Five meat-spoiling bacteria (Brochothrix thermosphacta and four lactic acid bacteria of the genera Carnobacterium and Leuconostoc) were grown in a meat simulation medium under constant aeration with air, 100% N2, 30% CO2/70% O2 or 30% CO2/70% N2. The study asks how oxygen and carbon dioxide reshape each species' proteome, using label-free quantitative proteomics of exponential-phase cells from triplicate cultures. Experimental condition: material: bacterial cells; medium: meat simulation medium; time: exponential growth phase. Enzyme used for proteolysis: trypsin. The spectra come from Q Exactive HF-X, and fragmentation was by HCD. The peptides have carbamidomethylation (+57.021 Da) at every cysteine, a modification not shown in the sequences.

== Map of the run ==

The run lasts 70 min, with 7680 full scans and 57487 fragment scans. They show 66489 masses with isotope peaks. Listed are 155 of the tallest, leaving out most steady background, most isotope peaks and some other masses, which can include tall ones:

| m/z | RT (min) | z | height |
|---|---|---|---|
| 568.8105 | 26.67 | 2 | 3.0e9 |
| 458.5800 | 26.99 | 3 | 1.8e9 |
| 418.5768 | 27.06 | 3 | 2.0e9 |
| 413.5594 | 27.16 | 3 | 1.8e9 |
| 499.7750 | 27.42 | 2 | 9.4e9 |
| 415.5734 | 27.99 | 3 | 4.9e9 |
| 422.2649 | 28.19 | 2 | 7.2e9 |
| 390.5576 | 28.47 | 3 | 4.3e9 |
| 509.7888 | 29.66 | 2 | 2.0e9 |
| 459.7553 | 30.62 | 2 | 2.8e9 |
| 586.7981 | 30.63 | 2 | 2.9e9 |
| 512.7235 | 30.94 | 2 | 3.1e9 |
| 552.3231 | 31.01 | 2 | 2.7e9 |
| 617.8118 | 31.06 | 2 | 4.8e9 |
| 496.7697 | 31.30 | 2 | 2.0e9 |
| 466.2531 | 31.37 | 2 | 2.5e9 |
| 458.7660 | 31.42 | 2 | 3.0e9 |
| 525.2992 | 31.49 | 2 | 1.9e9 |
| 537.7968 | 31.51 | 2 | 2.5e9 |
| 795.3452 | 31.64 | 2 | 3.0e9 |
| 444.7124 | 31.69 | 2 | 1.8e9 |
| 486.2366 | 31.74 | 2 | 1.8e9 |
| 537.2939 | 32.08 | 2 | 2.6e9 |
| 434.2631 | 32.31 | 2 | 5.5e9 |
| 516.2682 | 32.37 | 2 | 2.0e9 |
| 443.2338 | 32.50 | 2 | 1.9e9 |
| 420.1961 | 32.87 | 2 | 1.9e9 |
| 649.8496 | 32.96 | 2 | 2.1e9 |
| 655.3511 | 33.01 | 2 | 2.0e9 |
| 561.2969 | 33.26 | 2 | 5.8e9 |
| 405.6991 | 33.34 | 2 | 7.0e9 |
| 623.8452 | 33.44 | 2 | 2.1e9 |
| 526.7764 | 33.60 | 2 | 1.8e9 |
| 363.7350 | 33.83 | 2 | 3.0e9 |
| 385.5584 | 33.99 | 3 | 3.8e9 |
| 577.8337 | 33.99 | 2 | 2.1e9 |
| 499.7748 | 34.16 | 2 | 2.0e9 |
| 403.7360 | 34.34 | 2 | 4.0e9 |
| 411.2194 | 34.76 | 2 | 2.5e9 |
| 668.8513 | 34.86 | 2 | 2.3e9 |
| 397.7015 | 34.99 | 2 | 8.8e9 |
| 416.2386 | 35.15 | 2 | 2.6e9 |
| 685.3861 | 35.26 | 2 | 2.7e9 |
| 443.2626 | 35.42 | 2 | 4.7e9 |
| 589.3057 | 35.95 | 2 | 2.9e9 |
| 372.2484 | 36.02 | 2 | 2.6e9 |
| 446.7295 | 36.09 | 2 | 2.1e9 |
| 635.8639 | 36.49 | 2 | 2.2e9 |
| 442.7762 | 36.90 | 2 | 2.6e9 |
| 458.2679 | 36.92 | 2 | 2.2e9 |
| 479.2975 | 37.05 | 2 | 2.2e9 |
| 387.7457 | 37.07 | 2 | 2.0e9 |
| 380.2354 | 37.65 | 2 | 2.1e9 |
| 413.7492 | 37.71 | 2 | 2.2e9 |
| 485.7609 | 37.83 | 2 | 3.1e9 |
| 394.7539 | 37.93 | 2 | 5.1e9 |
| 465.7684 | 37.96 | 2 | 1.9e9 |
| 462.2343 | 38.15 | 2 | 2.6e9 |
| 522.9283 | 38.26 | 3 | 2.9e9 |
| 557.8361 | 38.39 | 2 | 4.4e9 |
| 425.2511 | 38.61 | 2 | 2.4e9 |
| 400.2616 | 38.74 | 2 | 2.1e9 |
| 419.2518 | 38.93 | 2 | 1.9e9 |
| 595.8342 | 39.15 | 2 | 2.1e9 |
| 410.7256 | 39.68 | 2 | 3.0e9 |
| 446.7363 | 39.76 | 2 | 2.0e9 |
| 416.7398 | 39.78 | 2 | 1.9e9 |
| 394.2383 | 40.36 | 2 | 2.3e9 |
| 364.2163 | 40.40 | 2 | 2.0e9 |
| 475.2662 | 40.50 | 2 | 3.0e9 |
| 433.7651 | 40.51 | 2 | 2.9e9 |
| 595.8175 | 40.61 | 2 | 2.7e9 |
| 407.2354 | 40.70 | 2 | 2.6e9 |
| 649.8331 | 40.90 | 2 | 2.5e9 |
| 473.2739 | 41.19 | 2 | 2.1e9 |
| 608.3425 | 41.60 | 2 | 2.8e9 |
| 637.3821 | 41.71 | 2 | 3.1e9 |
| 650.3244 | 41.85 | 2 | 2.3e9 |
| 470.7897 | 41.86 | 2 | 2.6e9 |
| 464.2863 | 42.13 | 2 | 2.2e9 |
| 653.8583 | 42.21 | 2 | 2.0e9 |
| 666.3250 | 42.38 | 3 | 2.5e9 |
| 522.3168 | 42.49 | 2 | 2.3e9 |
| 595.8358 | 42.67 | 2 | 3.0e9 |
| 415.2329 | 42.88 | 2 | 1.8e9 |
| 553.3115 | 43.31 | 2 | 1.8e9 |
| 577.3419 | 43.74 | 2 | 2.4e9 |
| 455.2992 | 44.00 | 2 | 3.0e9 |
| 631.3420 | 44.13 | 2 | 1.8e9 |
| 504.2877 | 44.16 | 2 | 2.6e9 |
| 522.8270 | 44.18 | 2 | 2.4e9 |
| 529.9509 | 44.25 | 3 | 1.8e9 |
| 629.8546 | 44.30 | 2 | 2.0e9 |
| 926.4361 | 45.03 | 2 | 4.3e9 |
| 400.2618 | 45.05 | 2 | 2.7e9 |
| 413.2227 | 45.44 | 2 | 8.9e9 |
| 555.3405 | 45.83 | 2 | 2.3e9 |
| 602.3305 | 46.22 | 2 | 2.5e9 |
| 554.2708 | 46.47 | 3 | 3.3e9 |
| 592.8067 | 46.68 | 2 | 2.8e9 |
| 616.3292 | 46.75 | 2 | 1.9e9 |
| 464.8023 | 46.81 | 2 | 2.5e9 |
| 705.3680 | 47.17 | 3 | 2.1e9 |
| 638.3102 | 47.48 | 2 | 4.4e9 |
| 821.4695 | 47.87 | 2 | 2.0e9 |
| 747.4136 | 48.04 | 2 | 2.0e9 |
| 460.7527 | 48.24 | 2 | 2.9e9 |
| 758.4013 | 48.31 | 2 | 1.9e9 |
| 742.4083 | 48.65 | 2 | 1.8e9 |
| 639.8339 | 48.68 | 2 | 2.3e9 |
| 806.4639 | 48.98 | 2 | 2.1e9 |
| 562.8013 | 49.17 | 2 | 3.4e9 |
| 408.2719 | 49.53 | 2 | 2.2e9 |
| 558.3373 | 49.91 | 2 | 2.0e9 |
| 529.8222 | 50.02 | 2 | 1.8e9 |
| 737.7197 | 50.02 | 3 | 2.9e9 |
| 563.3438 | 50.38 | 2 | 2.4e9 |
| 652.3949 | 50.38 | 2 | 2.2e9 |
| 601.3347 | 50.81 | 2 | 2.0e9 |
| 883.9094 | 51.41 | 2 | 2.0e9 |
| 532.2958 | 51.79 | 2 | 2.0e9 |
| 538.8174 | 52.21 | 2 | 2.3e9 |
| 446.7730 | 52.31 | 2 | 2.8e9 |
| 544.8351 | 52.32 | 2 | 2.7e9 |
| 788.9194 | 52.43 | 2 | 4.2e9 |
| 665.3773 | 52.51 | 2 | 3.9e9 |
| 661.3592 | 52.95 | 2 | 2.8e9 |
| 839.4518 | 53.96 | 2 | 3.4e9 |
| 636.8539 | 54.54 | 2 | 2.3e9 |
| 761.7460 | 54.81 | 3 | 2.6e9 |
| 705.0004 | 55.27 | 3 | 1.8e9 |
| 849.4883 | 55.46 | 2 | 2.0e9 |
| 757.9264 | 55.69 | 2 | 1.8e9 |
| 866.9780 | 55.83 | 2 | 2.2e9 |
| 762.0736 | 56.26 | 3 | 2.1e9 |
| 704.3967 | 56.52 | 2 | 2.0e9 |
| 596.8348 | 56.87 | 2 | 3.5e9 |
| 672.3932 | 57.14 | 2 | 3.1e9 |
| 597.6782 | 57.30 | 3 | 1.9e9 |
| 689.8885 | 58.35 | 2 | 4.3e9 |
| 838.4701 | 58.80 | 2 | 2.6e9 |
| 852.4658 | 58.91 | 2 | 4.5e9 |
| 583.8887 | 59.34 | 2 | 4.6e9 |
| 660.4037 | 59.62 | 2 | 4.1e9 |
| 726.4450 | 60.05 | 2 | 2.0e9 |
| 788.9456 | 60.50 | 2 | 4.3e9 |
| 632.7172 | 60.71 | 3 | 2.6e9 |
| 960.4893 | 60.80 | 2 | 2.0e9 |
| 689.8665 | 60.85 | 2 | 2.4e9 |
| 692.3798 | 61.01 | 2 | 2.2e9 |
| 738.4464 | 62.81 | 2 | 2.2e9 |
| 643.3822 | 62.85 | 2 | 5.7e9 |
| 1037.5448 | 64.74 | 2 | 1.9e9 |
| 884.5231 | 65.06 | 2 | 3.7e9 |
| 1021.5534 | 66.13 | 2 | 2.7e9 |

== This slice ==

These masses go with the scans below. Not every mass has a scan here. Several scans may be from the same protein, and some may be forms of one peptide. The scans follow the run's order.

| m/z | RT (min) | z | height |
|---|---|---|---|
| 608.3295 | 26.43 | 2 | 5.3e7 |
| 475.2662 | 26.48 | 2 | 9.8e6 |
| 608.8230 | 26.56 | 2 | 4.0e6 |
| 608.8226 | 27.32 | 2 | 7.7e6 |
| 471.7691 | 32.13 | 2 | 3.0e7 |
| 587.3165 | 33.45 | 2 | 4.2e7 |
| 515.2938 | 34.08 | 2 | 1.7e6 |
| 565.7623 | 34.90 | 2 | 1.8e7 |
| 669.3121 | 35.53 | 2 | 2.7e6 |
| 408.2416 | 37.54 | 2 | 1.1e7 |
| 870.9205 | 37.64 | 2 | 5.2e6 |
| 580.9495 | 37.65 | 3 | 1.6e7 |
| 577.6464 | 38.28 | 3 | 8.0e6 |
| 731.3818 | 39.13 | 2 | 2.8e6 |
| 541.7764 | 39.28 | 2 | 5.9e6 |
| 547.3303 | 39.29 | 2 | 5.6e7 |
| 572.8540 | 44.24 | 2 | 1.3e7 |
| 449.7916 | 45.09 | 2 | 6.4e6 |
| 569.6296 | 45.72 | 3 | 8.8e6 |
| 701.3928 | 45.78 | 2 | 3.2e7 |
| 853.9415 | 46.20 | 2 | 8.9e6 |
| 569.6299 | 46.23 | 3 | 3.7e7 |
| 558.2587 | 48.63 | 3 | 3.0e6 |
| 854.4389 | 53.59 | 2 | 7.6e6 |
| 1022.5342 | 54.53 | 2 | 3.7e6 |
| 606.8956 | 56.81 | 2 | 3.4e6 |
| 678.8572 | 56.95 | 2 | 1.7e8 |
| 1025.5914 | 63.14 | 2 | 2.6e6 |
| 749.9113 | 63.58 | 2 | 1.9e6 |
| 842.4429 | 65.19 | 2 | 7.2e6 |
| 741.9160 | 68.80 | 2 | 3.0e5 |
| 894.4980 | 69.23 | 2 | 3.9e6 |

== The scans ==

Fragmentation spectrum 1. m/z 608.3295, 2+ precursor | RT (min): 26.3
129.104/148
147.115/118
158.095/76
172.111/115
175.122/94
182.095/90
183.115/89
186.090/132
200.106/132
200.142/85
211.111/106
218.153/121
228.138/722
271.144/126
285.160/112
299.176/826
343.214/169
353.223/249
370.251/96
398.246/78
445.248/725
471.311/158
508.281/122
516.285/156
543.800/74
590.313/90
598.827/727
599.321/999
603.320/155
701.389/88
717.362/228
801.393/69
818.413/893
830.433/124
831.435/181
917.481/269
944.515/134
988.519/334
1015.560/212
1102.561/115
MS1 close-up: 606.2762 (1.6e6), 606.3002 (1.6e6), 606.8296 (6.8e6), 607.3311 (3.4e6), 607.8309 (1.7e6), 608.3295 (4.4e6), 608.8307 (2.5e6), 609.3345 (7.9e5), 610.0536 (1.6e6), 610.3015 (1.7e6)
Top hit: INAVTNSAPNSK
Chance of being right: 0.99
From: D-alanine--D-alanyl carrier protein ligase (dltA, A0A1D2LZF9)
Peak annotations: 129.104 = y1-H2O+, 147.115 = y1+, 158.095 = int. NA-CO, 186.090 = int. NA, 200.142 = a2+, 211.111 = b2-NH3+, 228.138 = b2+, 285.160 = int. NAV, 299.176 = b3+, 370.251 = a4+, 398.246 = b4+, 445.248 = y4+, 516.285 = y5+, 599.321 = p-H2O++, 603.320 = y6+, 717.362 = y7+, 801.393 = y8-NH3+, 818.413 = y8+, 917.481 = y9+, 988.519 = y10+, 1102.561 = y11+

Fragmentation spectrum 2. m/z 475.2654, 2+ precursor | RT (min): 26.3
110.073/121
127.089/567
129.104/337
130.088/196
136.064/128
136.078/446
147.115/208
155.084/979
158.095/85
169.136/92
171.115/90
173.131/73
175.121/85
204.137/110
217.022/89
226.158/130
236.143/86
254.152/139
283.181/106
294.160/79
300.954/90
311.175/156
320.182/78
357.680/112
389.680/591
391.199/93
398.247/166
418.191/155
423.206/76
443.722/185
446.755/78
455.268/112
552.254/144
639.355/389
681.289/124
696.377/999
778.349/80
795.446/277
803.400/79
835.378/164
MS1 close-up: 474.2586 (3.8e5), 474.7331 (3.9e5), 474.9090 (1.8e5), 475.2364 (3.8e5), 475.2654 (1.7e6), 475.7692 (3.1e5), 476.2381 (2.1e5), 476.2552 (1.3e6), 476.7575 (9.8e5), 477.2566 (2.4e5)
Top hit: none found

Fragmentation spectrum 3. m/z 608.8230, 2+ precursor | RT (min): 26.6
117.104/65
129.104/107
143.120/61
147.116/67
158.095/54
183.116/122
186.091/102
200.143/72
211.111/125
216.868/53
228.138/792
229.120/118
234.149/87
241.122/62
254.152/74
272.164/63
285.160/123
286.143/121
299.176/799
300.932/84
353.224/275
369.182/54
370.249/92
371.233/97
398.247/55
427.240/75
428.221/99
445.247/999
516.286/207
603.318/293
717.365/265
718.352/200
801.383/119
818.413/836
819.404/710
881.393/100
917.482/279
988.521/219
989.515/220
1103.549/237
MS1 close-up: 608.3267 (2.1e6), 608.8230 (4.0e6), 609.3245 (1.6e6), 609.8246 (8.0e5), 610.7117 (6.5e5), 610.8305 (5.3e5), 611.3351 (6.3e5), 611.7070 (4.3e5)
Top hit: INAVTNSAPNSK as its M+1 isotope
Chance of being right: 0.70
Other possibilities: INAVTN[Deamidated]SAPNSK, probability 0.15
From: D-alanine--D-alanyl carrier protein ligase (dltA, A0A1D2LZF9)
Peak annotations, taking the likeliest candidate: 129.104 = y1-H2O+, 147.116 = y1+, 158.095 = int. NA-CO, 186.091 = int. NA, 200.143 = a2+, 211.111 = b2-NH3+, 228.138 = b2+, 234.149 = y2+, 254.152 = int. AVT-H2O, 272.164 = int. AVT, 285.160 = int. NAV, 299.176 = b3+, 370.249 = a4+, 398.247 = b4+, 427.240 = y4-H2O+, 428.221 = y4-NH3+, 445.247 = y4+, 516.286 = y5+, 603.318 = y6+, 717.365 = y7+, 801.383 = y8-NH3+, 818.413 = y8+, 917.482 = y9+, 988.521 = y10+

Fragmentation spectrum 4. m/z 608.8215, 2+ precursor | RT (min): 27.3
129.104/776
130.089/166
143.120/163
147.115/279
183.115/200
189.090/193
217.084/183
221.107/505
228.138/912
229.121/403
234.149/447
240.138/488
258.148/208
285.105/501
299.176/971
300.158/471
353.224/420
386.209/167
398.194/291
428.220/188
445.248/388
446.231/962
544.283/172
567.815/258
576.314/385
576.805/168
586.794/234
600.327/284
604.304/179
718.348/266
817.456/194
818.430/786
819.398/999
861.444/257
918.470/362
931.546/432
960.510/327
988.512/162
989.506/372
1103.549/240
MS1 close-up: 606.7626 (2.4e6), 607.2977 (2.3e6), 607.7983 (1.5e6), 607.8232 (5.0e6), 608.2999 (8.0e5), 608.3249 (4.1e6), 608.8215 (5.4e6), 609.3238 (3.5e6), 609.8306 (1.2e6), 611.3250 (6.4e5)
Against scan 1, this peptide measures about 0.98 Da heavier. Recurring here: scan 1's b2+, b3+ and y1+. Moved by the same mass: that scan's y4+ to 446.231, y6+ to 604.304, y7+ to 718.348, y8+ to 819.398, y9+ to 918.470.
Top hit: INAVTNSAPN[Deamidated]SK
Chance of being right: 0.95
From: D-alanine--D-alanyl carrier protein ligase (dltA, A0A1D2LZF9)
Peak annotations: 129.104 = y1-H2O+, 130.089 = y1-NH3+, 147.115 = y1+, 228.138 = b2+, 234.149 = y2+, 299.176 = b3+, 386.209 = int. NAVT, 428.220 = y4-H2O+, 446.231 = y4+, 604.304 = y6+, 718.348 = y7+, 819.398 = y8+, 918.470 = y9+, 989.506 = y10+, 1103.549 = y11+

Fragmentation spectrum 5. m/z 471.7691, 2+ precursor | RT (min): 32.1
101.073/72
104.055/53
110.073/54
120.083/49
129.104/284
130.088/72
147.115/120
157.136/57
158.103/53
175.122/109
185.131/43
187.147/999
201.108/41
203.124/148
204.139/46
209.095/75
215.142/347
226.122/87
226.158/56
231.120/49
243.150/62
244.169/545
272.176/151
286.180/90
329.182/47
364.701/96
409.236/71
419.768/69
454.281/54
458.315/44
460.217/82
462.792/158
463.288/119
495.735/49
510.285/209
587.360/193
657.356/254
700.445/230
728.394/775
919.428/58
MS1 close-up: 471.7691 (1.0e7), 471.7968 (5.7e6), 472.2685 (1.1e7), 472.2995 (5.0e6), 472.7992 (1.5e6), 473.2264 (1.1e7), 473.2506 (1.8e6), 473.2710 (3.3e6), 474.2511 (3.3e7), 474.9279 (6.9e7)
Top hit: TLAFTHPR
Chance of being right: 0.99
From: Pseudouridine synthase (rluD, A0A1D2LDF9)
Peak annotations: 110.073 = immonium H, 120.083 = immonium F, 157.136 = int. LA-CO, 175.122 = y1+, 185.131 = int. LA, 187.147 = a2+, 215.142 = b2+, 272.176 = y2+, 286.180 = b3+, 329.182 = y5++, 364.701 = y6++, 409.236 = y3+, 510.285 = y4+, 657.356 = y5+, 728.394 = y6+

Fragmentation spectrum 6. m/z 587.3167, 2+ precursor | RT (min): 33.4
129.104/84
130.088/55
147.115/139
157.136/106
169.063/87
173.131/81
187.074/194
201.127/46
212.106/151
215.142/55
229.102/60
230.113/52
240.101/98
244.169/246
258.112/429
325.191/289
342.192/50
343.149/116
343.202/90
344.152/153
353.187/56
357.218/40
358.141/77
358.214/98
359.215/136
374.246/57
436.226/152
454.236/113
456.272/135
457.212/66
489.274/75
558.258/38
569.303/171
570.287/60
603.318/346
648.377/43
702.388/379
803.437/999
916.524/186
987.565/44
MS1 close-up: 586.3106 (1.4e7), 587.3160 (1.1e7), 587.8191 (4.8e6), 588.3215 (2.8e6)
Top hit: EGAITVNDQVK
Chance of being right: 0.99
From: Pseudouridine synthase (rluD, A0A1D2LDF9)
Peak annotations: 129.104 = y1-H2O+, 130.088 = y1-NH3+, 147.115 = y1+, 169.063 = b2-H2O+, 173.131 = int. TV-CO, 187.074 = b2+, 201.127 = int. TV, 215.142 = int. IT, 240.101 = b3-H2O+, 258.112 = b3+, 343.202 = int. GAIT, 353.187 = b4-H2O+, 357.218 = y3-NH3+, 358.141 = int. NDQ, 374.246 = y3+, 454.236 = b5-H2O+, 457.212 = int. VNDQ, 489.274 = y4+, 603.318 = y5+, 702.388 = y6+, 803.437 = y7+, 916.524 = y8+, 987.565 = y9+

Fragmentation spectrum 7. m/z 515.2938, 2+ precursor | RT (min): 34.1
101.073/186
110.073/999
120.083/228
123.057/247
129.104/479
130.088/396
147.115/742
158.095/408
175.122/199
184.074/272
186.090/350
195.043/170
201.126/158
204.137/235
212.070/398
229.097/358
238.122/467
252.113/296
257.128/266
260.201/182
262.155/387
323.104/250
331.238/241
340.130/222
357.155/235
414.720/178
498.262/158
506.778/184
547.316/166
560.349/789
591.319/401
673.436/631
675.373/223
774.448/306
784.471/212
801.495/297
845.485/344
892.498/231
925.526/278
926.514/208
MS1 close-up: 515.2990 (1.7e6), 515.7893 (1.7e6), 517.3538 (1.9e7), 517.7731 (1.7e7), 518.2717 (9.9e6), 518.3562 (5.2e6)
Top hit: NNQLTQAIK
Chance of being right: 0.99
From: D-alanine--D-alanyl carrier protein ligase (dltA, A0A1D2LZF9)
Peak annotations: 101.073 = immonium Q, 129.104 = y1-H2O+, 130.088 = y1-NH3+, 147.115 = y1+, 212.070 = b2-NH3+, 229.097 = b2+, 260.201 = y2+, 331.238 = y3+, 340.130 = b3-NH3+, 357.155 = b3+, 506.778 = p-NH3++, 560.349 = y5+, 673.436 = y6+, 784.471 = y7-NH3+, 801.495 = y7+

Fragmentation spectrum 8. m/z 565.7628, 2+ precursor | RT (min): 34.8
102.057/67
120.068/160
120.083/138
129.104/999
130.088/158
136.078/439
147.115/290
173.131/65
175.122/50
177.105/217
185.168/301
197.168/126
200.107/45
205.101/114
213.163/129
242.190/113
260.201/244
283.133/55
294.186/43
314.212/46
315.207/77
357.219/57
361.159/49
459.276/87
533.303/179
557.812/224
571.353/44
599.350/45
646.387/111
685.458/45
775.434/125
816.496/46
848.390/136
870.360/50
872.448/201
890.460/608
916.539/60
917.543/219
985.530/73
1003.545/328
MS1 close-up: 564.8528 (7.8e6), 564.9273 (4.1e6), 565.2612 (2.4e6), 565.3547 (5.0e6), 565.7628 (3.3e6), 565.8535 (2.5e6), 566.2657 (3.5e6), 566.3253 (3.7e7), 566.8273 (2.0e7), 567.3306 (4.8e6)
Top hit: GFADKEEAYT
Chance of being right: 0.60
Other possibilities: something else, probability 0.40
From: DUF1349 domain-containing protein (CNY62_05035, A0A1D2LBB2), if the peptide is right
Peak annotations: 120.068 = y1+, 120.083 = immonium F, 136.078 = immonium Y, 177.105 = a2+, 283.133 = y2+, 848.390 = b8+

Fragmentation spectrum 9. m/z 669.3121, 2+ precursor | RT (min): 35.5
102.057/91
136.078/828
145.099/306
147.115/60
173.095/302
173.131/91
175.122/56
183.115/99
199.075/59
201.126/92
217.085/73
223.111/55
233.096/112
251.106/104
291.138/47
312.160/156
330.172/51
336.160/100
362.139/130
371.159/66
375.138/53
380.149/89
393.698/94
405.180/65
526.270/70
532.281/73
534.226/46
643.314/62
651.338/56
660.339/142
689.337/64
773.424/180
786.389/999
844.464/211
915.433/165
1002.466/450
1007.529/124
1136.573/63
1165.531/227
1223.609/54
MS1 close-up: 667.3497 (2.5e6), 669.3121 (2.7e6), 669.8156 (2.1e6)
Top hit: TAYSEPYSTYR
Chance of being right: 0.99
From: Copper ABC transporter permease (CNY62_04030, A0A1D2LZ09)
Peak annotations: 102.057 = immonium E, 136.078 = immonium Y, 145.099 = a2+, 173.095 = b2+, 175.122 = y1+, 199.075 = int. SE-H2O, 217.085 = int. SE, 223.111 = int. YS-CO, 233.096 = int. YS-H2O, 251.106 = int. YS, 336.160 = b3+, 362.139 = int. YSE-H2O, 380.149 = int. YSE, 393.698 = y6++, 405.180 = b4-H2O+, 526.270 = y4+, 534.226 = b5-H2O+, 689.337 = y5+, 786.389 = y6+, 915.433 = y7+, 1002.466 = y8+, 1165.531 = y9+
Likely interfering peptide: LSEYALQQQEK (2+), giving 147.115 = y1+, 201.126 = b2+, 330.172 = b3+, 532.281 = y4+, 660.339 = y5+, 773.424 = y6+, 844.464 = y7+, 1007.529 = y8+, 1136.573 = y9+, 1223.609 = y10+

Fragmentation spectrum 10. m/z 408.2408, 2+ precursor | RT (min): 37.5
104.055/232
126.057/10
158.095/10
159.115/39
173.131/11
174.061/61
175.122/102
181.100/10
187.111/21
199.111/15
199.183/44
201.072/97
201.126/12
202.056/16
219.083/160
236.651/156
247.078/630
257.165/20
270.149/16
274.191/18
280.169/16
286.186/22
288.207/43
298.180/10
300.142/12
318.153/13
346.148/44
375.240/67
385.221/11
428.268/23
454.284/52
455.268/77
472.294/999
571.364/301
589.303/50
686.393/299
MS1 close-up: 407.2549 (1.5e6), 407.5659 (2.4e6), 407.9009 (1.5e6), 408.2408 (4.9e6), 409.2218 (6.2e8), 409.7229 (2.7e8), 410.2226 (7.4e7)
Top hit: LIADDIR
Chance of being right: 0.90
From: GntR family transcriptional regulator (gmuR, A0A1D2KFS1)
Peak annotations: 158.095 = y1-NH3+, 175.122 = y1+, 199.183 = a2+, 288.207 = y2+, 385.221 = y3-H2O+, 589.303 = y5+

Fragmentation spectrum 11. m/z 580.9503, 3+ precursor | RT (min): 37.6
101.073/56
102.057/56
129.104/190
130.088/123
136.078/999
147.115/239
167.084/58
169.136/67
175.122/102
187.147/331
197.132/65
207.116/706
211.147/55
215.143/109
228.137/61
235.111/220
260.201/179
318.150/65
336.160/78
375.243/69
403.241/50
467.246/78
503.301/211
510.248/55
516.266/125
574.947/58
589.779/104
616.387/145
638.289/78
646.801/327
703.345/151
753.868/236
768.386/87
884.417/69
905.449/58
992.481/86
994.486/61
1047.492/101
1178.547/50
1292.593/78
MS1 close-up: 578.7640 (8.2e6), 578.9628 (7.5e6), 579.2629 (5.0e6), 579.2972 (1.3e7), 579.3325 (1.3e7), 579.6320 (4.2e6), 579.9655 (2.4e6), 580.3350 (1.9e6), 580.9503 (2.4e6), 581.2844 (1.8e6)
Top hit: AYTINGESHSYEELK
Chance of being right: 0.99
From: D-alanine--D-alanyl carrier protein ligase (dltA, A0A1D2LZF9)
Peak annotations: 102.057 = immonium E, 129.104 = y1-H2O+, 130.088 = y1-NH3+, 136.078 = immonium Y, 147.115 = y1+, 187.147 = int. TI-CO, 197.132 = int. TI-H2O, 207.116 = a2+, 215.143 = int. TI, 228.137 = int. IN, 235.111 = b2+, 260.201 = y2+, 318.150 = b3-H2O+, 336.160 = b3+, 574.947 = p-H2O+++, 589.779 = y10++, 638.289 = y11-NH3++, 646.801 = y11++, 703.345 = y12++, 753.868 = y13++, 768.386 = y6+, 905.449 = y7+, 992.481 = y8+, 1178.547 = y10+, 1292.593 = y11+

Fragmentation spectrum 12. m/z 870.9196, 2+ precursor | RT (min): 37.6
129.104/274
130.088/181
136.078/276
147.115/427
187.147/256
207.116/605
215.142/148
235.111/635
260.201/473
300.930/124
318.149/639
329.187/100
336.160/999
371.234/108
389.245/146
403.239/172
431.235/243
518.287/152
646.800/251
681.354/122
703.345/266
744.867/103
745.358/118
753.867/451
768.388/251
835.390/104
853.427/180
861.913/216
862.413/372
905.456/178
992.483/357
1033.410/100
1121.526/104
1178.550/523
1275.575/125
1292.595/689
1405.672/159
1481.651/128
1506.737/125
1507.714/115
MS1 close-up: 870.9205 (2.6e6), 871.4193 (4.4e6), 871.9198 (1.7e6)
Same neutral mass as scan 11, at another charge and at about the same time. Shared peaks include that scan's y6+, y7+, y8+, y10+, y11+, y11++, y12++ and y13++.
Top hit: AYTINGESHSYEELK
Chance of being right: 0.99
From: D-alanine--D-alanyl carrier protein ligase (dltA, A0A1D2LZF9)
Peak annotations: 129.104 = y1-H2O+, 130.088 = y1-NH3+, 136.078 = immonium Y, 147.115 = y1+, 187.147 = int. TI-CO, 207.116 = a2+, 215.142 = int. TI, 235.111 = b2+, 260.201 = y2+, 318.149 = b3-H2O+, 329.187 = int. TIN, 336.160 = b3+, 371.234 = y3-H2O+, 389.245 = y3+, 431.235 = b4-H2O+, 518.287 = y4+, 646.800 = y11++, 681.354 = y5+, 703.345 = y12++, 744.867 = y13-H2O++, 745.358 = y13-NH3++, 753.867 = y13++, 768.388 = y6+, 861.913 = p-H2O++, 862.413 = p-NH3++, 905.456 = y7+, 992.483 = y8+, 1121.526 = y9+, 1178.550 = y10+, 1275.575 = y11-NH3+, 1292.595 = y11+, 1405.672 = y12+, 1481.651 = b13+, 1506.737 = y13+

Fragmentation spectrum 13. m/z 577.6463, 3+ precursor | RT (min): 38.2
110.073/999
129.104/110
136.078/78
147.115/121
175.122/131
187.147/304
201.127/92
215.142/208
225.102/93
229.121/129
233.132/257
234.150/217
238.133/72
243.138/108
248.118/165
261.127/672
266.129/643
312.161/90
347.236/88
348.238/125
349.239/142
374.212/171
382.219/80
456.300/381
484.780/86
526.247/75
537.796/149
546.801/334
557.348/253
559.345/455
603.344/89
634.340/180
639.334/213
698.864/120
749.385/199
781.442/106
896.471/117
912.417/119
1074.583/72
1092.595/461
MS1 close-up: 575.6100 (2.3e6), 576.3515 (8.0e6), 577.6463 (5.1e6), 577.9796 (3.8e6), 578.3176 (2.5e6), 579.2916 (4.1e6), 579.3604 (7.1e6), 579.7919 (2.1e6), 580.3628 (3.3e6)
Top hit: AGHPYIPVDSHTPLAR
Chance of being right: 0.99
From: D-alanine--D-alanyl carrier protein ligase (dltA, A0A1D2LZF9)
Peak annotations: 110.073 = immonium H, 136.078 = immonium Y, 175.122 = y1+, 225.102 = int. SH, 233.132 = int. PY-CO, 238.133 = a3+, 248.118 = b3-H2O+, 261.127 = int. PY, 266.129 = b3+, 312.161 = int. PVD, 374.212 = int. PYI, 382.219 = y7-H2O++, 456.300 = y4+, 526.247 = b5+, 537.796 = y10-H2O++, 546.801 = y10++, 557.348 = y5+, 603.344 = y11++, 639.334 = b6+, 781.442 = y7+, 896.471 = y8+, 1074.583 = y10-H2O+, 1092.595 = y10+

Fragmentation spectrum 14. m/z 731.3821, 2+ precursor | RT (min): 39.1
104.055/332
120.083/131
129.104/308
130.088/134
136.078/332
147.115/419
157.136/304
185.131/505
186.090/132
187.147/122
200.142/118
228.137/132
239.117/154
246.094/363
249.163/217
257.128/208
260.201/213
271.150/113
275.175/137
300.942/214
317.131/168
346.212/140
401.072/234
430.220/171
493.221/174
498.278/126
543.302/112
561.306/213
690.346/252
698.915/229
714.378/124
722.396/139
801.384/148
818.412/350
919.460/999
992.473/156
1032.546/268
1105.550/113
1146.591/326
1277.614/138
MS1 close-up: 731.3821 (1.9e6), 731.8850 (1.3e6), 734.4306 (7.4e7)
Top hit: LAMNLTQENTAQK
Chance of being right: 0.99
From: Putative transcriptional regulator (BTBSAS_40021, A0A2X0S3Q0)
Peak annotations: 104.055 = immonium M, 129.104 = y1-H2O+, 130.088 = y1-NH3+, 147.115 = y1+, 157.136 = a2+, 185.131 = b2+, 200.142 = int. NL-CO, 228.137 = int. NL, 246.094 = int. MN, 275.175 = y2+, 317.131 = int. AMN, 346.212 = y3+, 430.220 = b4+, 543.302 = b5+, 561.306 = y5+, 690.346 = y6+, 801.384 = y7-NH3+, 818.412 = y7+, 919.460 = y8+, 1032.546 = y9+, 1146.591 = y10+

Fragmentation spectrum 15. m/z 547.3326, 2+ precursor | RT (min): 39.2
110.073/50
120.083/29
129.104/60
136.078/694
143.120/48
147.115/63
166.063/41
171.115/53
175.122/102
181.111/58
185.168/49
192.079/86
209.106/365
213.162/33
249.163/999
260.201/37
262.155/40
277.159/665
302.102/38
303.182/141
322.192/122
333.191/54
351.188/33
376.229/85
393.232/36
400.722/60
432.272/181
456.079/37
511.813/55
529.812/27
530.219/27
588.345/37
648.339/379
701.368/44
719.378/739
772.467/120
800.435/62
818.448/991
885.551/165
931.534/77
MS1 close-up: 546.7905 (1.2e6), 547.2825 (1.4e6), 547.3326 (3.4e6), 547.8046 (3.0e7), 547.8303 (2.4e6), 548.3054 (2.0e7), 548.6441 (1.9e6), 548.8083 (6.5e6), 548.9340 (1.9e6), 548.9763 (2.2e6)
Top hit: AHLALAQELK
Chance of being right: 0.99
From: Pseudouridine synthase (rluD, A0A1D2LDF9)
Peak annotations: 110.073 = immonium H, 129.104 = y1-H2O+, 147.115 = y1+, 181.111 = a2+, 209.106 = b2+, 260.201 = y2+, 322.192 = b3+, 393.232 = b4+, 511.813 = y9++, 588.345 = y5+, 772.467 = y7+, 885.551 = y8+

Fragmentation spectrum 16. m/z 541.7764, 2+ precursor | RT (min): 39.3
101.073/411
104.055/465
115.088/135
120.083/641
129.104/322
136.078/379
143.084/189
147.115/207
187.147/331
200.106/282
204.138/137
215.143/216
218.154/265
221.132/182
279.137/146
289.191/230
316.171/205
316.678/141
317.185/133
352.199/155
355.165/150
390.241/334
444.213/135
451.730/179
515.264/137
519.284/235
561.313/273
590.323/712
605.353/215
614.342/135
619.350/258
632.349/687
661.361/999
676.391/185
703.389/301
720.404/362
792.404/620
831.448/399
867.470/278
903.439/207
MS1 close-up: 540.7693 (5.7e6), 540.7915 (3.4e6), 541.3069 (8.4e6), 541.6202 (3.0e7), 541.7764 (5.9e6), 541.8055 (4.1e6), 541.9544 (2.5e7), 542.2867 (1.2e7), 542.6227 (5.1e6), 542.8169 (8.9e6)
Top hit: YDQAGLM[Oxidation]LR
Chance of being right: 0.90
From: DUF1349 domain-containing protein (CNY62_05035, A0A1D2LBB2)
Peak annotations: 104.055 = immonium M, 136.078 = immonium Y, 451.730 = y8-NH3++, 605.353 = y5+, 676.391 = y6+

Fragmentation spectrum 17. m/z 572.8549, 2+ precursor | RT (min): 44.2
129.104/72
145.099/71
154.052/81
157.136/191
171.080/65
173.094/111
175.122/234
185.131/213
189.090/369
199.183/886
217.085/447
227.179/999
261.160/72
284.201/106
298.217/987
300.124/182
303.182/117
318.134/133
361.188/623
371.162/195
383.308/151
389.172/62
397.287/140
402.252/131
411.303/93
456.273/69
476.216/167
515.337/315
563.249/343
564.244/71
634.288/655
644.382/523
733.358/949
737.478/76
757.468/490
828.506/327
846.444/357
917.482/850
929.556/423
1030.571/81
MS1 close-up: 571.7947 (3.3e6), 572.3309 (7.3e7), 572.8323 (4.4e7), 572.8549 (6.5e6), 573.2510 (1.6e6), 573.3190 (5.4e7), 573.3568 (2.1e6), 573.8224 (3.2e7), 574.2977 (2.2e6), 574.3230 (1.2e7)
Top hit: not identified

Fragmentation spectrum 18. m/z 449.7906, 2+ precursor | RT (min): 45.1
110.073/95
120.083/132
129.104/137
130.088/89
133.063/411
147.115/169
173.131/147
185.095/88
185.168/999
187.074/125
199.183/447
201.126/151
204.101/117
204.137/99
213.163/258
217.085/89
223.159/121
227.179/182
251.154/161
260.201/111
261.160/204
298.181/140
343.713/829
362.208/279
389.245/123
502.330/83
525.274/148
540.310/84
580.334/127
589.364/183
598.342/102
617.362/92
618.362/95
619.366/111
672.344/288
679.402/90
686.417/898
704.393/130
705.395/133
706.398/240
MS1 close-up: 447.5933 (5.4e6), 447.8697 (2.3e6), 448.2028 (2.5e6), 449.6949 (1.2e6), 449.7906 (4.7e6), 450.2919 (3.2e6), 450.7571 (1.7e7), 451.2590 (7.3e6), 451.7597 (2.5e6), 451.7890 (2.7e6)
Top hit: LVPSILEK
Chance of being right: 0.90
From: GntR family transcriptional regulator (gmuR, A0A1D2KFS1)
Peak annotations: 129.104 = y1-H2O+, 130.088 = y1-NH3+, 147.115 = y1+, 173.131 = int. SI-CO, 185.095 = int. PS, 185.168 = a2+, 199.183 = int. IL-CO, 201.126 = int. SI, 213.163 = b2+, 227.179 = int. IL, 298.181 = int. PSI, 343.713 = y6++, 389.245 = y3+, 502.330 = y4+, 540.310 = int. PSILE, 589.364 = y5+, 686.417 = y6+

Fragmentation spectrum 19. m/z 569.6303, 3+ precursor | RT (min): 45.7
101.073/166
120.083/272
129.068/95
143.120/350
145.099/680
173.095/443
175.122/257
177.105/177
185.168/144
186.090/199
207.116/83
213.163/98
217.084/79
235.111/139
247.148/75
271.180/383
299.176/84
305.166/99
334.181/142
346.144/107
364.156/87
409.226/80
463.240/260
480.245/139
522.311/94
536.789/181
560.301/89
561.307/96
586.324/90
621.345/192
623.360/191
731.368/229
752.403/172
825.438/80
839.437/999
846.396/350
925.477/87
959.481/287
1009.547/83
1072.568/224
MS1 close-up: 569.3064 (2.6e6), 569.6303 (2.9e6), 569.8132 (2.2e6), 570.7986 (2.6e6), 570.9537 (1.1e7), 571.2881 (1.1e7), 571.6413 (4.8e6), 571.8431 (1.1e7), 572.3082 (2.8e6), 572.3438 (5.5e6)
Top hit: TAESFVLIN[Deamidated]GQHAYR
Chance of being right: 0.99
From: D-alanine--D-alanyl carrier protein ligase (dltA, A0A1D2LZF9)
Peak annotations: 101.073 = immonium Q, 120.083 = immonium F, 145.099 = a2+, 173.095 = b2+, 175.122 = y1+, 185.168 = int. VL-CO, 186.090 = int. GQ, 207.116 = int. SF-CO, 213.163 = int. VL, 217.084 = int. ES, 235.111 = int. SF, 247.148 = int. FV, 334.181 = int. SFV, 346.144 = int. ESF-H2O, 364.156 = int. ESF, 409.226 = y3+, 480.245 = y8++, 536.789 = y9++, 586.324 = y10++, 731.368 = y6+, 846.396 = y7+, 959.481 = y8+, 1072.568 = y9+

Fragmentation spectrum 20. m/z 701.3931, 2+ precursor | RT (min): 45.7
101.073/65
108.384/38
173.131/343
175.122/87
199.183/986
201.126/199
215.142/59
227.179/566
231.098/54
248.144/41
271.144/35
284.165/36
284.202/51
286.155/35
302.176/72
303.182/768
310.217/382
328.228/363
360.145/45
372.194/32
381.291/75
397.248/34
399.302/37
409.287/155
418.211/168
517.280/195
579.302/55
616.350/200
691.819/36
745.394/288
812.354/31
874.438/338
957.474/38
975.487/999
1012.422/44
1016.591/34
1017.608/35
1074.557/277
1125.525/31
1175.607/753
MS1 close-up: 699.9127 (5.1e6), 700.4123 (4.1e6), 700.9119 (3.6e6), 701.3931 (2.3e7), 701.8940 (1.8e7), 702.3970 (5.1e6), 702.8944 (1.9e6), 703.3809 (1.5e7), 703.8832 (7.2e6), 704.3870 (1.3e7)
Top hit: LITVTEEVVDQR
Chance of being right: 0.99
From: Pseudouridine synthase (rluD, A0A1D2LDF9)
Peak annotations: 101.073 = immonium Q, 173.131 = int. TV-CO, 175.122 = y1+, 199.183 = a2+, 201.126 = int. TV, 215.142 = int. IT, 227.179 = b2+, 284.165 = int. TVT-H2O, 286.155 = y2-NH3+, 302.176 = int. TVT, 303.182 = y2+, 310.217 = b3-H2O+, 328.228 = b3+, 360.145 = int. TEE, 409.287 = b4-H2O+, 418.211 = y3+, 517.280 = y4+, 579.302 = y10-H2O++, 616.350 = y5+, 745.394 = y6+, 874.438 = y7+, 957.474 = y8-H2O+, 975.487 = y8+, 1074.557 = y9+, 1175.607 = y10+

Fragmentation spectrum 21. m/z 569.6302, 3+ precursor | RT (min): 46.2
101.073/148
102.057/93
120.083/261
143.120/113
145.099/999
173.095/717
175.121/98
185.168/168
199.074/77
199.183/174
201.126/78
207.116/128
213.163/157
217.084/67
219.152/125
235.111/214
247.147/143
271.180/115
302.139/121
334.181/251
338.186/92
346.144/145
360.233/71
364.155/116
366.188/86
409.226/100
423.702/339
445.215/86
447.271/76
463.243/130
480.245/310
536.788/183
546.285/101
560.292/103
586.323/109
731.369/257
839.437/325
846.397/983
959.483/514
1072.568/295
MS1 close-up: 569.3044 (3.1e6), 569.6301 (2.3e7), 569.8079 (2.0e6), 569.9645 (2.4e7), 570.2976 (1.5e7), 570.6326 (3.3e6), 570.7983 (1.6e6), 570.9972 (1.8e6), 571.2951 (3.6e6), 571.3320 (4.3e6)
The same precursor as scan 19. Recurring here: that scan's y3+, y6+, y7+, y8+, y8++, y9+, y9++ and y10++.
Top hit: TAESFVLIN[Deamidated]GQHAYR
Chance of being right: 0.99
From: D-alanine--D-alanyl carrier protein ligase (dltA, A0A1D2LZF9)
Peak annotations: 101.073 = immonium Q, 102.057 = immonium E, 120.083 = immonium F, 145.099 = a2+, 173.095 = b2+, 175.121 = y1+, 185.168 = int. VL-CO, 199.074 = int. ES-H2O, 207.116 = int. SF-CO, 213.163 = int. VL, 217.084 = int. ES, 219.152 = int. FV-CO, 235.111 = int. SF, 247.147 = int. FV, 302.139 = b3+, 334.181 = int. SFV, 338.186 = y2+, 346.144 = int. ESF-H2O, 360.233 = int. FVL, 364.155 = int. ESF, 366.188 = y6++, 409.226 = y3+, 423.702 = y7++, 480.245 = y8++, 536.788 = y9++, 546.285 = y4+, 586.323 = y10++, 731.369 = y6+, 846.397 = y7+, 959.483 = y8+, 1072.568 = y9+

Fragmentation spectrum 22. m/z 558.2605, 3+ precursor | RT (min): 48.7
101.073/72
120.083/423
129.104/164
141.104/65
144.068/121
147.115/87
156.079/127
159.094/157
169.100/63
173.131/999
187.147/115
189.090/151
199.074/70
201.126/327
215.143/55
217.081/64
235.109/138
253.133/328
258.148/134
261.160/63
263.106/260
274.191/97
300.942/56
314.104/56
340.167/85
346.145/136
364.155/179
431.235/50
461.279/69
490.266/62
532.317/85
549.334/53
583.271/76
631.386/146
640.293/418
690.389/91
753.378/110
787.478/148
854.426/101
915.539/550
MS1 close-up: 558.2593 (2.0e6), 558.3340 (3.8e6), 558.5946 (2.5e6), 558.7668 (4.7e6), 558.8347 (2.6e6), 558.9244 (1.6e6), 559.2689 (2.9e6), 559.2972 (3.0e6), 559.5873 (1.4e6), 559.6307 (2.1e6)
Top hit: DTDFWQQTHYGFK
Chance of being right: 0.60
Other possibilities: something else, probability 0.40
From: DUF1349 domain-containing protein (CNY62_05035, A0A1D2LBB2), if the peptide is right
Peak annotations: 120.083 = immonium F, 147.115 = y1+, 159.094 = immonium W, 189.090 = a2+, 199.074 = b2-H2O+, 217.081 = b2+, 314.104 = b3-H2O+

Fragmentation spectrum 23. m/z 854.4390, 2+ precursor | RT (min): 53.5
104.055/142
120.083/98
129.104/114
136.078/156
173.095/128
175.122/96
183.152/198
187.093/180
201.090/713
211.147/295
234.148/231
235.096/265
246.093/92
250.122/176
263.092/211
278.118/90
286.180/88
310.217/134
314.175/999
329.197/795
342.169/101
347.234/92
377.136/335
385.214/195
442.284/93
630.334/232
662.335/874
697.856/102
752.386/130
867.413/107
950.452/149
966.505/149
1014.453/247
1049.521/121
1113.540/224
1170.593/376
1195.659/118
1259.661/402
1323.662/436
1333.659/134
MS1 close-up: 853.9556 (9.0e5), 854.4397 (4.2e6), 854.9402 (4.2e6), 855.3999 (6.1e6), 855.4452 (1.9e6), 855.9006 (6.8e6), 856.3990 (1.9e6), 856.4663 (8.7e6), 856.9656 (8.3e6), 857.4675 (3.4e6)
Top hit: AELAPLVM[Oxidation]DYM[Oxidation]IPGR
Chance of being right: 0.99
From: D-alanine--D-alanyl carrier protein ligase (dltA, A0A1D2LZF9)
Peak annotations: 104.055 = immonium M, 136.078 = immonium Y, 173.095 = a2+, 175.122 = y1+, 183.152 = int. PL-CO, 201.090 = b2+, 211.147 = int. PL, 286.180 = a3+, 310.217 = int. PLV, 314.175 = b3+, 329.197 = y3+, 385.214 = b4+, 442.284 = y4+, 630.334 = y11-CH4SO++, 662.335 = y11++, 697.856 = y12++, 752.386 = y6+, 867.413 = y7+, 950.452 = y8-CH4SO+, 1014.453 = y8+, 1049.521 = y9-CH4SO+, 1259.661 = y11-CH4SO+, 1323.662 = y11+

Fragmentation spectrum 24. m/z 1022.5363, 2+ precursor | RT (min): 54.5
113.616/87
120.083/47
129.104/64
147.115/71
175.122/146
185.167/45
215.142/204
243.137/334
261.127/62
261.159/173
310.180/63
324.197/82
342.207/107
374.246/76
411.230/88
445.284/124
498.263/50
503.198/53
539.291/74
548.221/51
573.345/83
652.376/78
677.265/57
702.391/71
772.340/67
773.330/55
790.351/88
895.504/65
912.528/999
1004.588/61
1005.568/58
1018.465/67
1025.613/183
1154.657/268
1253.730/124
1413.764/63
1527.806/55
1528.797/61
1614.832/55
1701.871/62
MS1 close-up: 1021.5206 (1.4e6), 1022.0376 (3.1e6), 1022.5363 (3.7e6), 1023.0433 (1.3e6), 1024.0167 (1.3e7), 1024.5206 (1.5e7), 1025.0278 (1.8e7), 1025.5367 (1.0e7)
Top hit: EIVSSNCVEIPLEQAINK as its M+1 isotope
Chance of being right: 0.99
From: D-alanine--D-alanyl carrier protein ligase (dltA, A0A1D2LZF9)
Peak annotations: 129.104 = y1-H2O+, 147.115 = y1+, 215.142 = a2+, 243.137 = b2+, 261.159 = y2+, 324.197 = b3-H2O+, 342.207 = b3+, 374.246 = y3+, 411.230 = b4-H2O+, 445.284 = y4+, 498.263 = b5-H2O+, 503.198 = int. NCVE, 539.291 = int. PLEQA, 573.345 = y5+, 652.376 = int. PLEQAI, 702.391 = y6+, 772.340 = b7-H2O+, 773.330 = b7-NH3+, 790.351 = b7+, 895.504 = y8-NH3+, 912.528 = y8+, 1018.465 = b9+, 1025.613 = y9+, 1154.657 = y10+, 1253.730 = y11+, 1413.764 = y12+, 1527.806 = y13+, 1528.797 = y13+ isotope, 1614.832 = y14+, 1701.871 = y15+

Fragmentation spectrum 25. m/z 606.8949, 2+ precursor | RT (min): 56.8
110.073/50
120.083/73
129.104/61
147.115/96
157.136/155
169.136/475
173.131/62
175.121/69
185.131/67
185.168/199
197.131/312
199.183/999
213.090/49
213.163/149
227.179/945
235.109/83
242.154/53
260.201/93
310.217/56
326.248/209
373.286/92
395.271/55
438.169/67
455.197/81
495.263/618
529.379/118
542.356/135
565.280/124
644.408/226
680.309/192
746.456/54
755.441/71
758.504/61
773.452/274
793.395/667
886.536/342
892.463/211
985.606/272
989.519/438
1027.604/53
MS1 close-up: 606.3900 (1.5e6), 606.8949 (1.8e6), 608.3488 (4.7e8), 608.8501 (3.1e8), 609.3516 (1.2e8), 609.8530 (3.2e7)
Top hit: unidentified

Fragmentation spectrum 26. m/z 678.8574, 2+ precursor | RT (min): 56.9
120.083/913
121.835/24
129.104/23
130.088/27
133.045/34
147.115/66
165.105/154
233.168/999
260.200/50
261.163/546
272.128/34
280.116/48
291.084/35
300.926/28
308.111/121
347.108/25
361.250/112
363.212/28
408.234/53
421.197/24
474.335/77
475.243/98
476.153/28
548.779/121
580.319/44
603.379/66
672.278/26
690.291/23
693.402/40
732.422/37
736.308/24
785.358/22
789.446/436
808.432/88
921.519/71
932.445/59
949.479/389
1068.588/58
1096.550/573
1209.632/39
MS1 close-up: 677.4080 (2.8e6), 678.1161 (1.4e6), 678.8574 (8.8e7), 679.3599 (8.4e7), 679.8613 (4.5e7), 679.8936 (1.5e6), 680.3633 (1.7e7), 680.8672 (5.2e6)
Top hit: FLFCGEELTLK
Chance of being right: 0.99
From: D-alanine--D-alanyl carrier protein ligase (dltA, A0A1D2LZF9)
Peak annotations: 120.083 = immonium F, 129.104 = y1-H2O+, 130.088 = y1-NH3+, 133.045 = immonium C(cam), 147.115 = y1+, 233.168 = a2+, 260.200 = y2+, 261.163 = b2+, 280.116 = int. FC-CO, 308.111 = int. FC, 347.108 = int. CGE, 361.250 = y3+, 408.234 = b3+, 421.197 = int. LFC, 474.335 = y4+, 475.243 = y8++, 476.153 = int. CGEE, 548.779 = y9++, 603.379 = y5+, 732.422 = y6+, 789.446 = y7+, 932.445 = y8-NH3+, 949.479 = y8+, 1096.550 = y9+, 1209.632 = y10+
Likely interfering peptide: TSTFLDIYIER (2+), giving 580.319 = y4+, 693.402 = y5+, 808.432 = y6+, 921.519 = y7+, 1068.588 = y8+

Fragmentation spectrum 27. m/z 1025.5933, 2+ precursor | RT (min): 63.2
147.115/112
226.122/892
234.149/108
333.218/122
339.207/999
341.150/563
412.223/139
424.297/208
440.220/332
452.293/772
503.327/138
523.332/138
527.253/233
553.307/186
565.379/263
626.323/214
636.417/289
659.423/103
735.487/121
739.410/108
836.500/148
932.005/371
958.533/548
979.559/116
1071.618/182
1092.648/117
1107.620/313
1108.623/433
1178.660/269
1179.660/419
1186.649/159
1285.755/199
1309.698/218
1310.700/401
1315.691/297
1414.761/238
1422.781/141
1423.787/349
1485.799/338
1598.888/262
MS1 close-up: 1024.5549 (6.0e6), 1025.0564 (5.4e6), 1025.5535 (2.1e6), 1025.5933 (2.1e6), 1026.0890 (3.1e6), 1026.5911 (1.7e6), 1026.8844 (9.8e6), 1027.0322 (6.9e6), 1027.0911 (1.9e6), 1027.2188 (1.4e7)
Top hit: PQLIIAVEDLPSDLNVVSK
Chance of being right: 0.99
From: D-alanine--D-alanyl carrier protein ligase (dltA, A0A1D2LZF9)
Peak annotations: 147.115 = y1+, 226.122 = b2+, 234.149 = y2+, 333.218 = y3+, 339.207 = b3+, 424.297 = a4+, 452.293 = b4+, 527.253 = int. PSDLN, 565.379 = b5+, 626.323 = int. PSDLNV, 636.417 = b6+, 659.423 = y6+, 735.487 = b7+, 958.533 = y9+, 979.559 = b9+, 1071.618 = y10+, 1092.648 = b10+, 1186.649 = y11+, 1315.691 = y12+, 1414.761 = y13+, 1485.799 = y14+, 1598.888 = y15+

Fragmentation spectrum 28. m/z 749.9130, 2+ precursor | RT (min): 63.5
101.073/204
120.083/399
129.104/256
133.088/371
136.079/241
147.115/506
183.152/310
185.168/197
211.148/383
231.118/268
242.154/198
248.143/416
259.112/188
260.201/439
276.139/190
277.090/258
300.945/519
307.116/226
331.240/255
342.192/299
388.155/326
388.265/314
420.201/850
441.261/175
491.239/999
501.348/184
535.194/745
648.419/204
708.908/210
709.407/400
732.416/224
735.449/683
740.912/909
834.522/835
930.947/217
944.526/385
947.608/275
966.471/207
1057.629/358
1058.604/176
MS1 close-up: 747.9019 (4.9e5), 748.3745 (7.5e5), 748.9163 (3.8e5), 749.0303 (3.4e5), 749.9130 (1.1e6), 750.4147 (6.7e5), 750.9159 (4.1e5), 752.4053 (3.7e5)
Top hit: QFEM[Oxidation]IVSFLGAIK
Chance of being right: 0.99
From: D-alanine--D-alanyl carrier protein ligase (dltA, A0A1D2LZF9)
Peak annotations: 101.073 = a1+, 120.083 = immonium F, 129.104 = y1-H2O+, 147.115 = y1+, 242.154 = int. LGA, 248.143 = a2+, 259.112 = b2-NH3+, 260.201 = y2+, 276.139 = b2+, 277.090 = int. EM[Oxidation], 331.240 = y3+, 388.155 = b3-NH3+, 388.265 = y4+, 501.348 = y5+, 535.194 = b4-NH3+, 648.419 = y6+, 735.449 = y7+, 740.912 = p-H2O++, 834.522 = y8+, 947.608 = y9+

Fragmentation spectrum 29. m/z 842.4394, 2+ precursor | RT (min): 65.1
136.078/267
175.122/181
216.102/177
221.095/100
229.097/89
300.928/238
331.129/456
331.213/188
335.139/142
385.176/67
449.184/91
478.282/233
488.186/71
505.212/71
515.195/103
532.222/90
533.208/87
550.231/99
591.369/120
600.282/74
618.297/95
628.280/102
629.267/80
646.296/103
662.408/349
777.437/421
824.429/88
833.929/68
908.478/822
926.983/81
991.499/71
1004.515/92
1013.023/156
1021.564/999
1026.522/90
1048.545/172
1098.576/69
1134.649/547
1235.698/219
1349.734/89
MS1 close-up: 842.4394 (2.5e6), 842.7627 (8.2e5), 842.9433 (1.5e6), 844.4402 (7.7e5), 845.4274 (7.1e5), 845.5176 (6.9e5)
Top hit: YGNNTLLMDALFGVR
Chance of being right: 0.99
From: Copper ABC transporter permease (CNY62_04030, A0A1D2LZ09)
Peak annotations: 136.078 = immonium Y, 175.122 = y1+, 216.102 = int. NT, 221.095 = b2+, 229.097 = int. NN, 331.213 = y3+, 335.139 = b3+, 449.184 = b4+, 478.282 = y4+, 532.222 = b5-H2O+, 533.208 = b5-NH3+, 550.231 = b5+, 591.369 = y5+, 646.296 = b6-NH3+, 662.408 = y6+, 777.437 = y7+, 833.929 = p-NH3++, 908.478 = y8+, 1021.564 = y9+, 1134.649 = y10+, 1235.698 = y11+, 1349.734 = y12+

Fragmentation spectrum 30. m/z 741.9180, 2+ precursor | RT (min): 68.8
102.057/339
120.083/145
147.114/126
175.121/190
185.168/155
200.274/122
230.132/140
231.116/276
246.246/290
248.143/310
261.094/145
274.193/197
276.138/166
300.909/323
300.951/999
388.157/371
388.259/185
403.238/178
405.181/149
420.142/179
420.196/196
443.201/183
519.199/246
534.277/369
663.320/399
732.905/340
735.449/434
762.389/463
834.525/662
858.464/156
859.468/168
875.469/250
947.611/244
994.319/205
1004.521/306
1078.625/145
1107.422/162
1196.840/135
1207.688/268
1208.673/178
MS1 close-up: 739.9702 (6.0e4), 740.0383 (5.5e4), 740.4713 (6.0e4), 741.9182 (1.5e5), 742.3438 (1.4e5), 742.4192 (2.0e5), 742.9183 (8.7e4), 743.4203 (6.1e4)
Compared with scan 28, this peptide measures about 15.99 Da lighter. Recurring here: scan 28's b2+, y1+, y4+ and y7+.
Top hit: QFEMIVSFLGAIK
Chance of being right: 0.90
From: D-alanine--D-alanyl carrier protein ligase (dltA, A0A1D2LZF9)
Peak annotations: 102.057 = immonium E, 120.083 = immonium F, 147.114 = y1+, 248.143 = a2+, 276.138 = b2+, 388.157 = b3-NH3+, 388.259 = y4+, 405.181 = b3+, 519.199 = b4-NH3+, 732.905 = p-H2O++, 735.449 = y7+, 1207.688 = y11+

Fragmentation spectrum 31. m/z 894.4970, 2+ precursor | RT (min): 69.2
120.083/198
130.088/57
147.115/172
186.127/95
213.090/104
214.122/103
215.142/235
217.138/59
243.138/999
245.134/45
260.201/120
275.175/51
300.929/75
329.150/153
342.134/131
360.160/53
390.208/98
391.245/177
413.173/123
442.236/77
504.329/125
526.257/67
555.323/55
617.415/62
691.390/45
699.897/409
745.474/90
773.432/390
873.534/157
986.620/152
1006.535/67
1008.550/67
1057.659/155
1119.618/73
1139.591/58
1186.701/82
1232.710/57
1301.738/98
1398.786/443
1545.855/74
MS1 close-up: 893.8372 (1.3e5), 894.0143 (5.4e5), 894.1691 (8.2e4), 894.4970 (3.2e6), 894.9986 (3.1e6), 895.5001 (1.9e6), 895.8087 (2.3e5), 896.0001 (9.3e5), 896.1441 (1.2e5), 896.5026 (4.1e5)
Top hit: IEFPDEALQQLLMIK
Chance of being right: 0.99
From: GntR family transcriptional regulator (gmuR, A0A1D2KFS1)
Peak annotations: 120.083 = immonium F, 130.088 = y1-NH3+, 147.115 = y1+, 213.090 = int. PD, 215.142 = a2+, 217.138 = int. FP-CO, 243.138 = b2+, 245.134 = int. FP, 260.201 = y2+, 342.134 = int. PDE, 360.160 = int. FPD, 390.208 = b3+, 391.245 = y3+, 413.173 = int. PDEA, 442.236 = int. EALQ, 504.329 = y4+, 526.257 = int. PDEAL, 617.415 = y5+, 691.390 = y12-NH3++, 699.897 = y12++, 745.474 = y6+, 773.432 = y13++, 873.534 = y7+, 986.620 = y8+, 1057.659 = y9+, 1186.701 = y10+, 1301.738 = y11+, 1398.786 = y12+, 1545.855 = y13+

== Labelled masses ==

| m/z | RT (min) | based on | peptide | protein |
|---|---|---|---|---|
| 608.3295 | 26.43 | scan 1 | INAVTNSAPNSK | dltA |
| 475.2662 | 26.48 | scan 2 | no label | - |
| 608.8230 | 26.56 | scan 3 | INAVTNSAPNSK as its M+1 isotope (modification uncertain) | dltA |
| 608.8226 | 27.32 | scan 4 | INAVTNSAPN[Deamidated]SK | dltA |
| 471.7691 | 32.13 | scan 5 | TLAFTHPR | rluD |
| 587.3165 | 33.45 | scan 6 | EGAITVNDQVK | rluD |
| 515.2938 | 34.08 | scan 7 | NNQLTQAIK | dltA |
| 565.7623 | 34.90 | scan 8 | GFADKEEAYT (uncertain) | DUF1349 domain-containing protein (A0A1D2LBB2), if the peptide is right |
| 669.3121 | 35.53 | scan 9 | TAYSEPYSTYR | Copper ABC transporter permease (A0A1D2LZ09) |
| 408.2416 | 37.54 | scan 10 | LIADDIR | gmuR |
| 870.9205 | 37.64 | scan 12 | AYTINGESHSYEELK | dltA |
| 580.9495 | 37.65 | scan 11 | AYTINGESHSYEELK | dltA |
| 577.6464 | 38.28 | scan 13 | AGHPYIPVDSHTPLAR | dltA |
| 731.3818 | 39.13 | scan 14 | LAMNLTQENTAQK | Putative transcriptional regulator (A0A2X0S3Q0) |
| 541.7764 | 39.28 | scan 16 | YDQAGLM[Oxidation]LR | DUF1349 domain-containing protein (A0A1D2LBB2) |
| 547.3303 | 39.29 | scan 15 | AHLALAQELK | rluD |
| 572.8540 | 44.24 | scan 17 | no label | - |
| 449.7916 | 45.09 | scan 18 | LVPSILEK | gmuR |
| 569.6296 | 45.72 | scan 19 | TAESFVLIN[Deamidated]GQHAYR | dltA |
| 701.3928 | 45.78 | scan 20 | LITVTEEVVDQR | rluD |
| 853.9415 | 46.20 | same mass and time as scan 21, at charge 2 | TAESFVLIN[Deamidated]GQHAYR | dltA |
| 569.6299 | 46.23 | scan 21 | TAESFVLIN[Deamidated]GQHAYR | dltA |
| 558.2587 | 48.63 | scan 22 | DTDFWQQTHYGFK (uncertain) | DUF1349 domain-containing protein (A0A1D2LBB2), if the peptide is right |
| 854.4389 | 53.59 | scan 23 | AELAPLVM[Oxidation]DYM[Oxidation]IPGR | dltA |
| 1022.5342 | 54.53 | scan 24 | EIVSSNCVEIPLEQAINK as its M+1 isotope | dltA |
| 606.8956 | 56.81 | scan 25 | no label | - |
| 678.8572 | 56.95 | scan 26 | FLFCGEELTLK | dltA |
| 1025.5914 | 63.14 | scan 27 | PQLIIAVEDLPSDLNVVSK | dltA |
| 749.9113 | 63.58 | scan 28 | QFEM[Oxidation]IVSFLGAIK | dltA |
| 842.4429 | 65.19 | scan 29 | YGNNTLLMDALFGVR | Copper ABC transporter permease (A0A1D2LZ09) |
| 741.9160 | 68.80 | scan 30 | QFEMIVSFLGAIK | dltA |
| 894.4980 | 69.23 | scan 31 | IEFPDEALQQLLMIK | gmuR |

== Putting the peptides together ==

- Scans 1, 3, 4, 7, 11, 12, 13, 19, 21, 23, 24, 26, 27, 28 and 30: 10 peptides of D-alanine--D-alanyl carrier protein ligase (dltA, A0A1D2LZF9). These scans cover residues 7-33, 62-90, 100-118, 127-144, 267-277, 367-381 and 456-479 of its 505 residues.
- Scans 5, 6, 15 and 20: 4 peptides of Pseudouridine synthase (rluD, A0A1D2LDF9). These scans cover residues 5-16, 39-49, 153-162 and 270-277 of its 310 residues.
- Scans 9 and 29: 2 peptides of Copper ABC transporter permease (CNY62_04030, A0A1D2LZ09). These scans cover residues 474-484 and 551-565 of its 870 residues.
- Scans 10, 18 and 31: 3 peptides of GntR family transcriptional regulator (gmuR, A0A1D2KFS1). These scans cover residues 6-12, 103-117 and 151-158 of its 240 residues.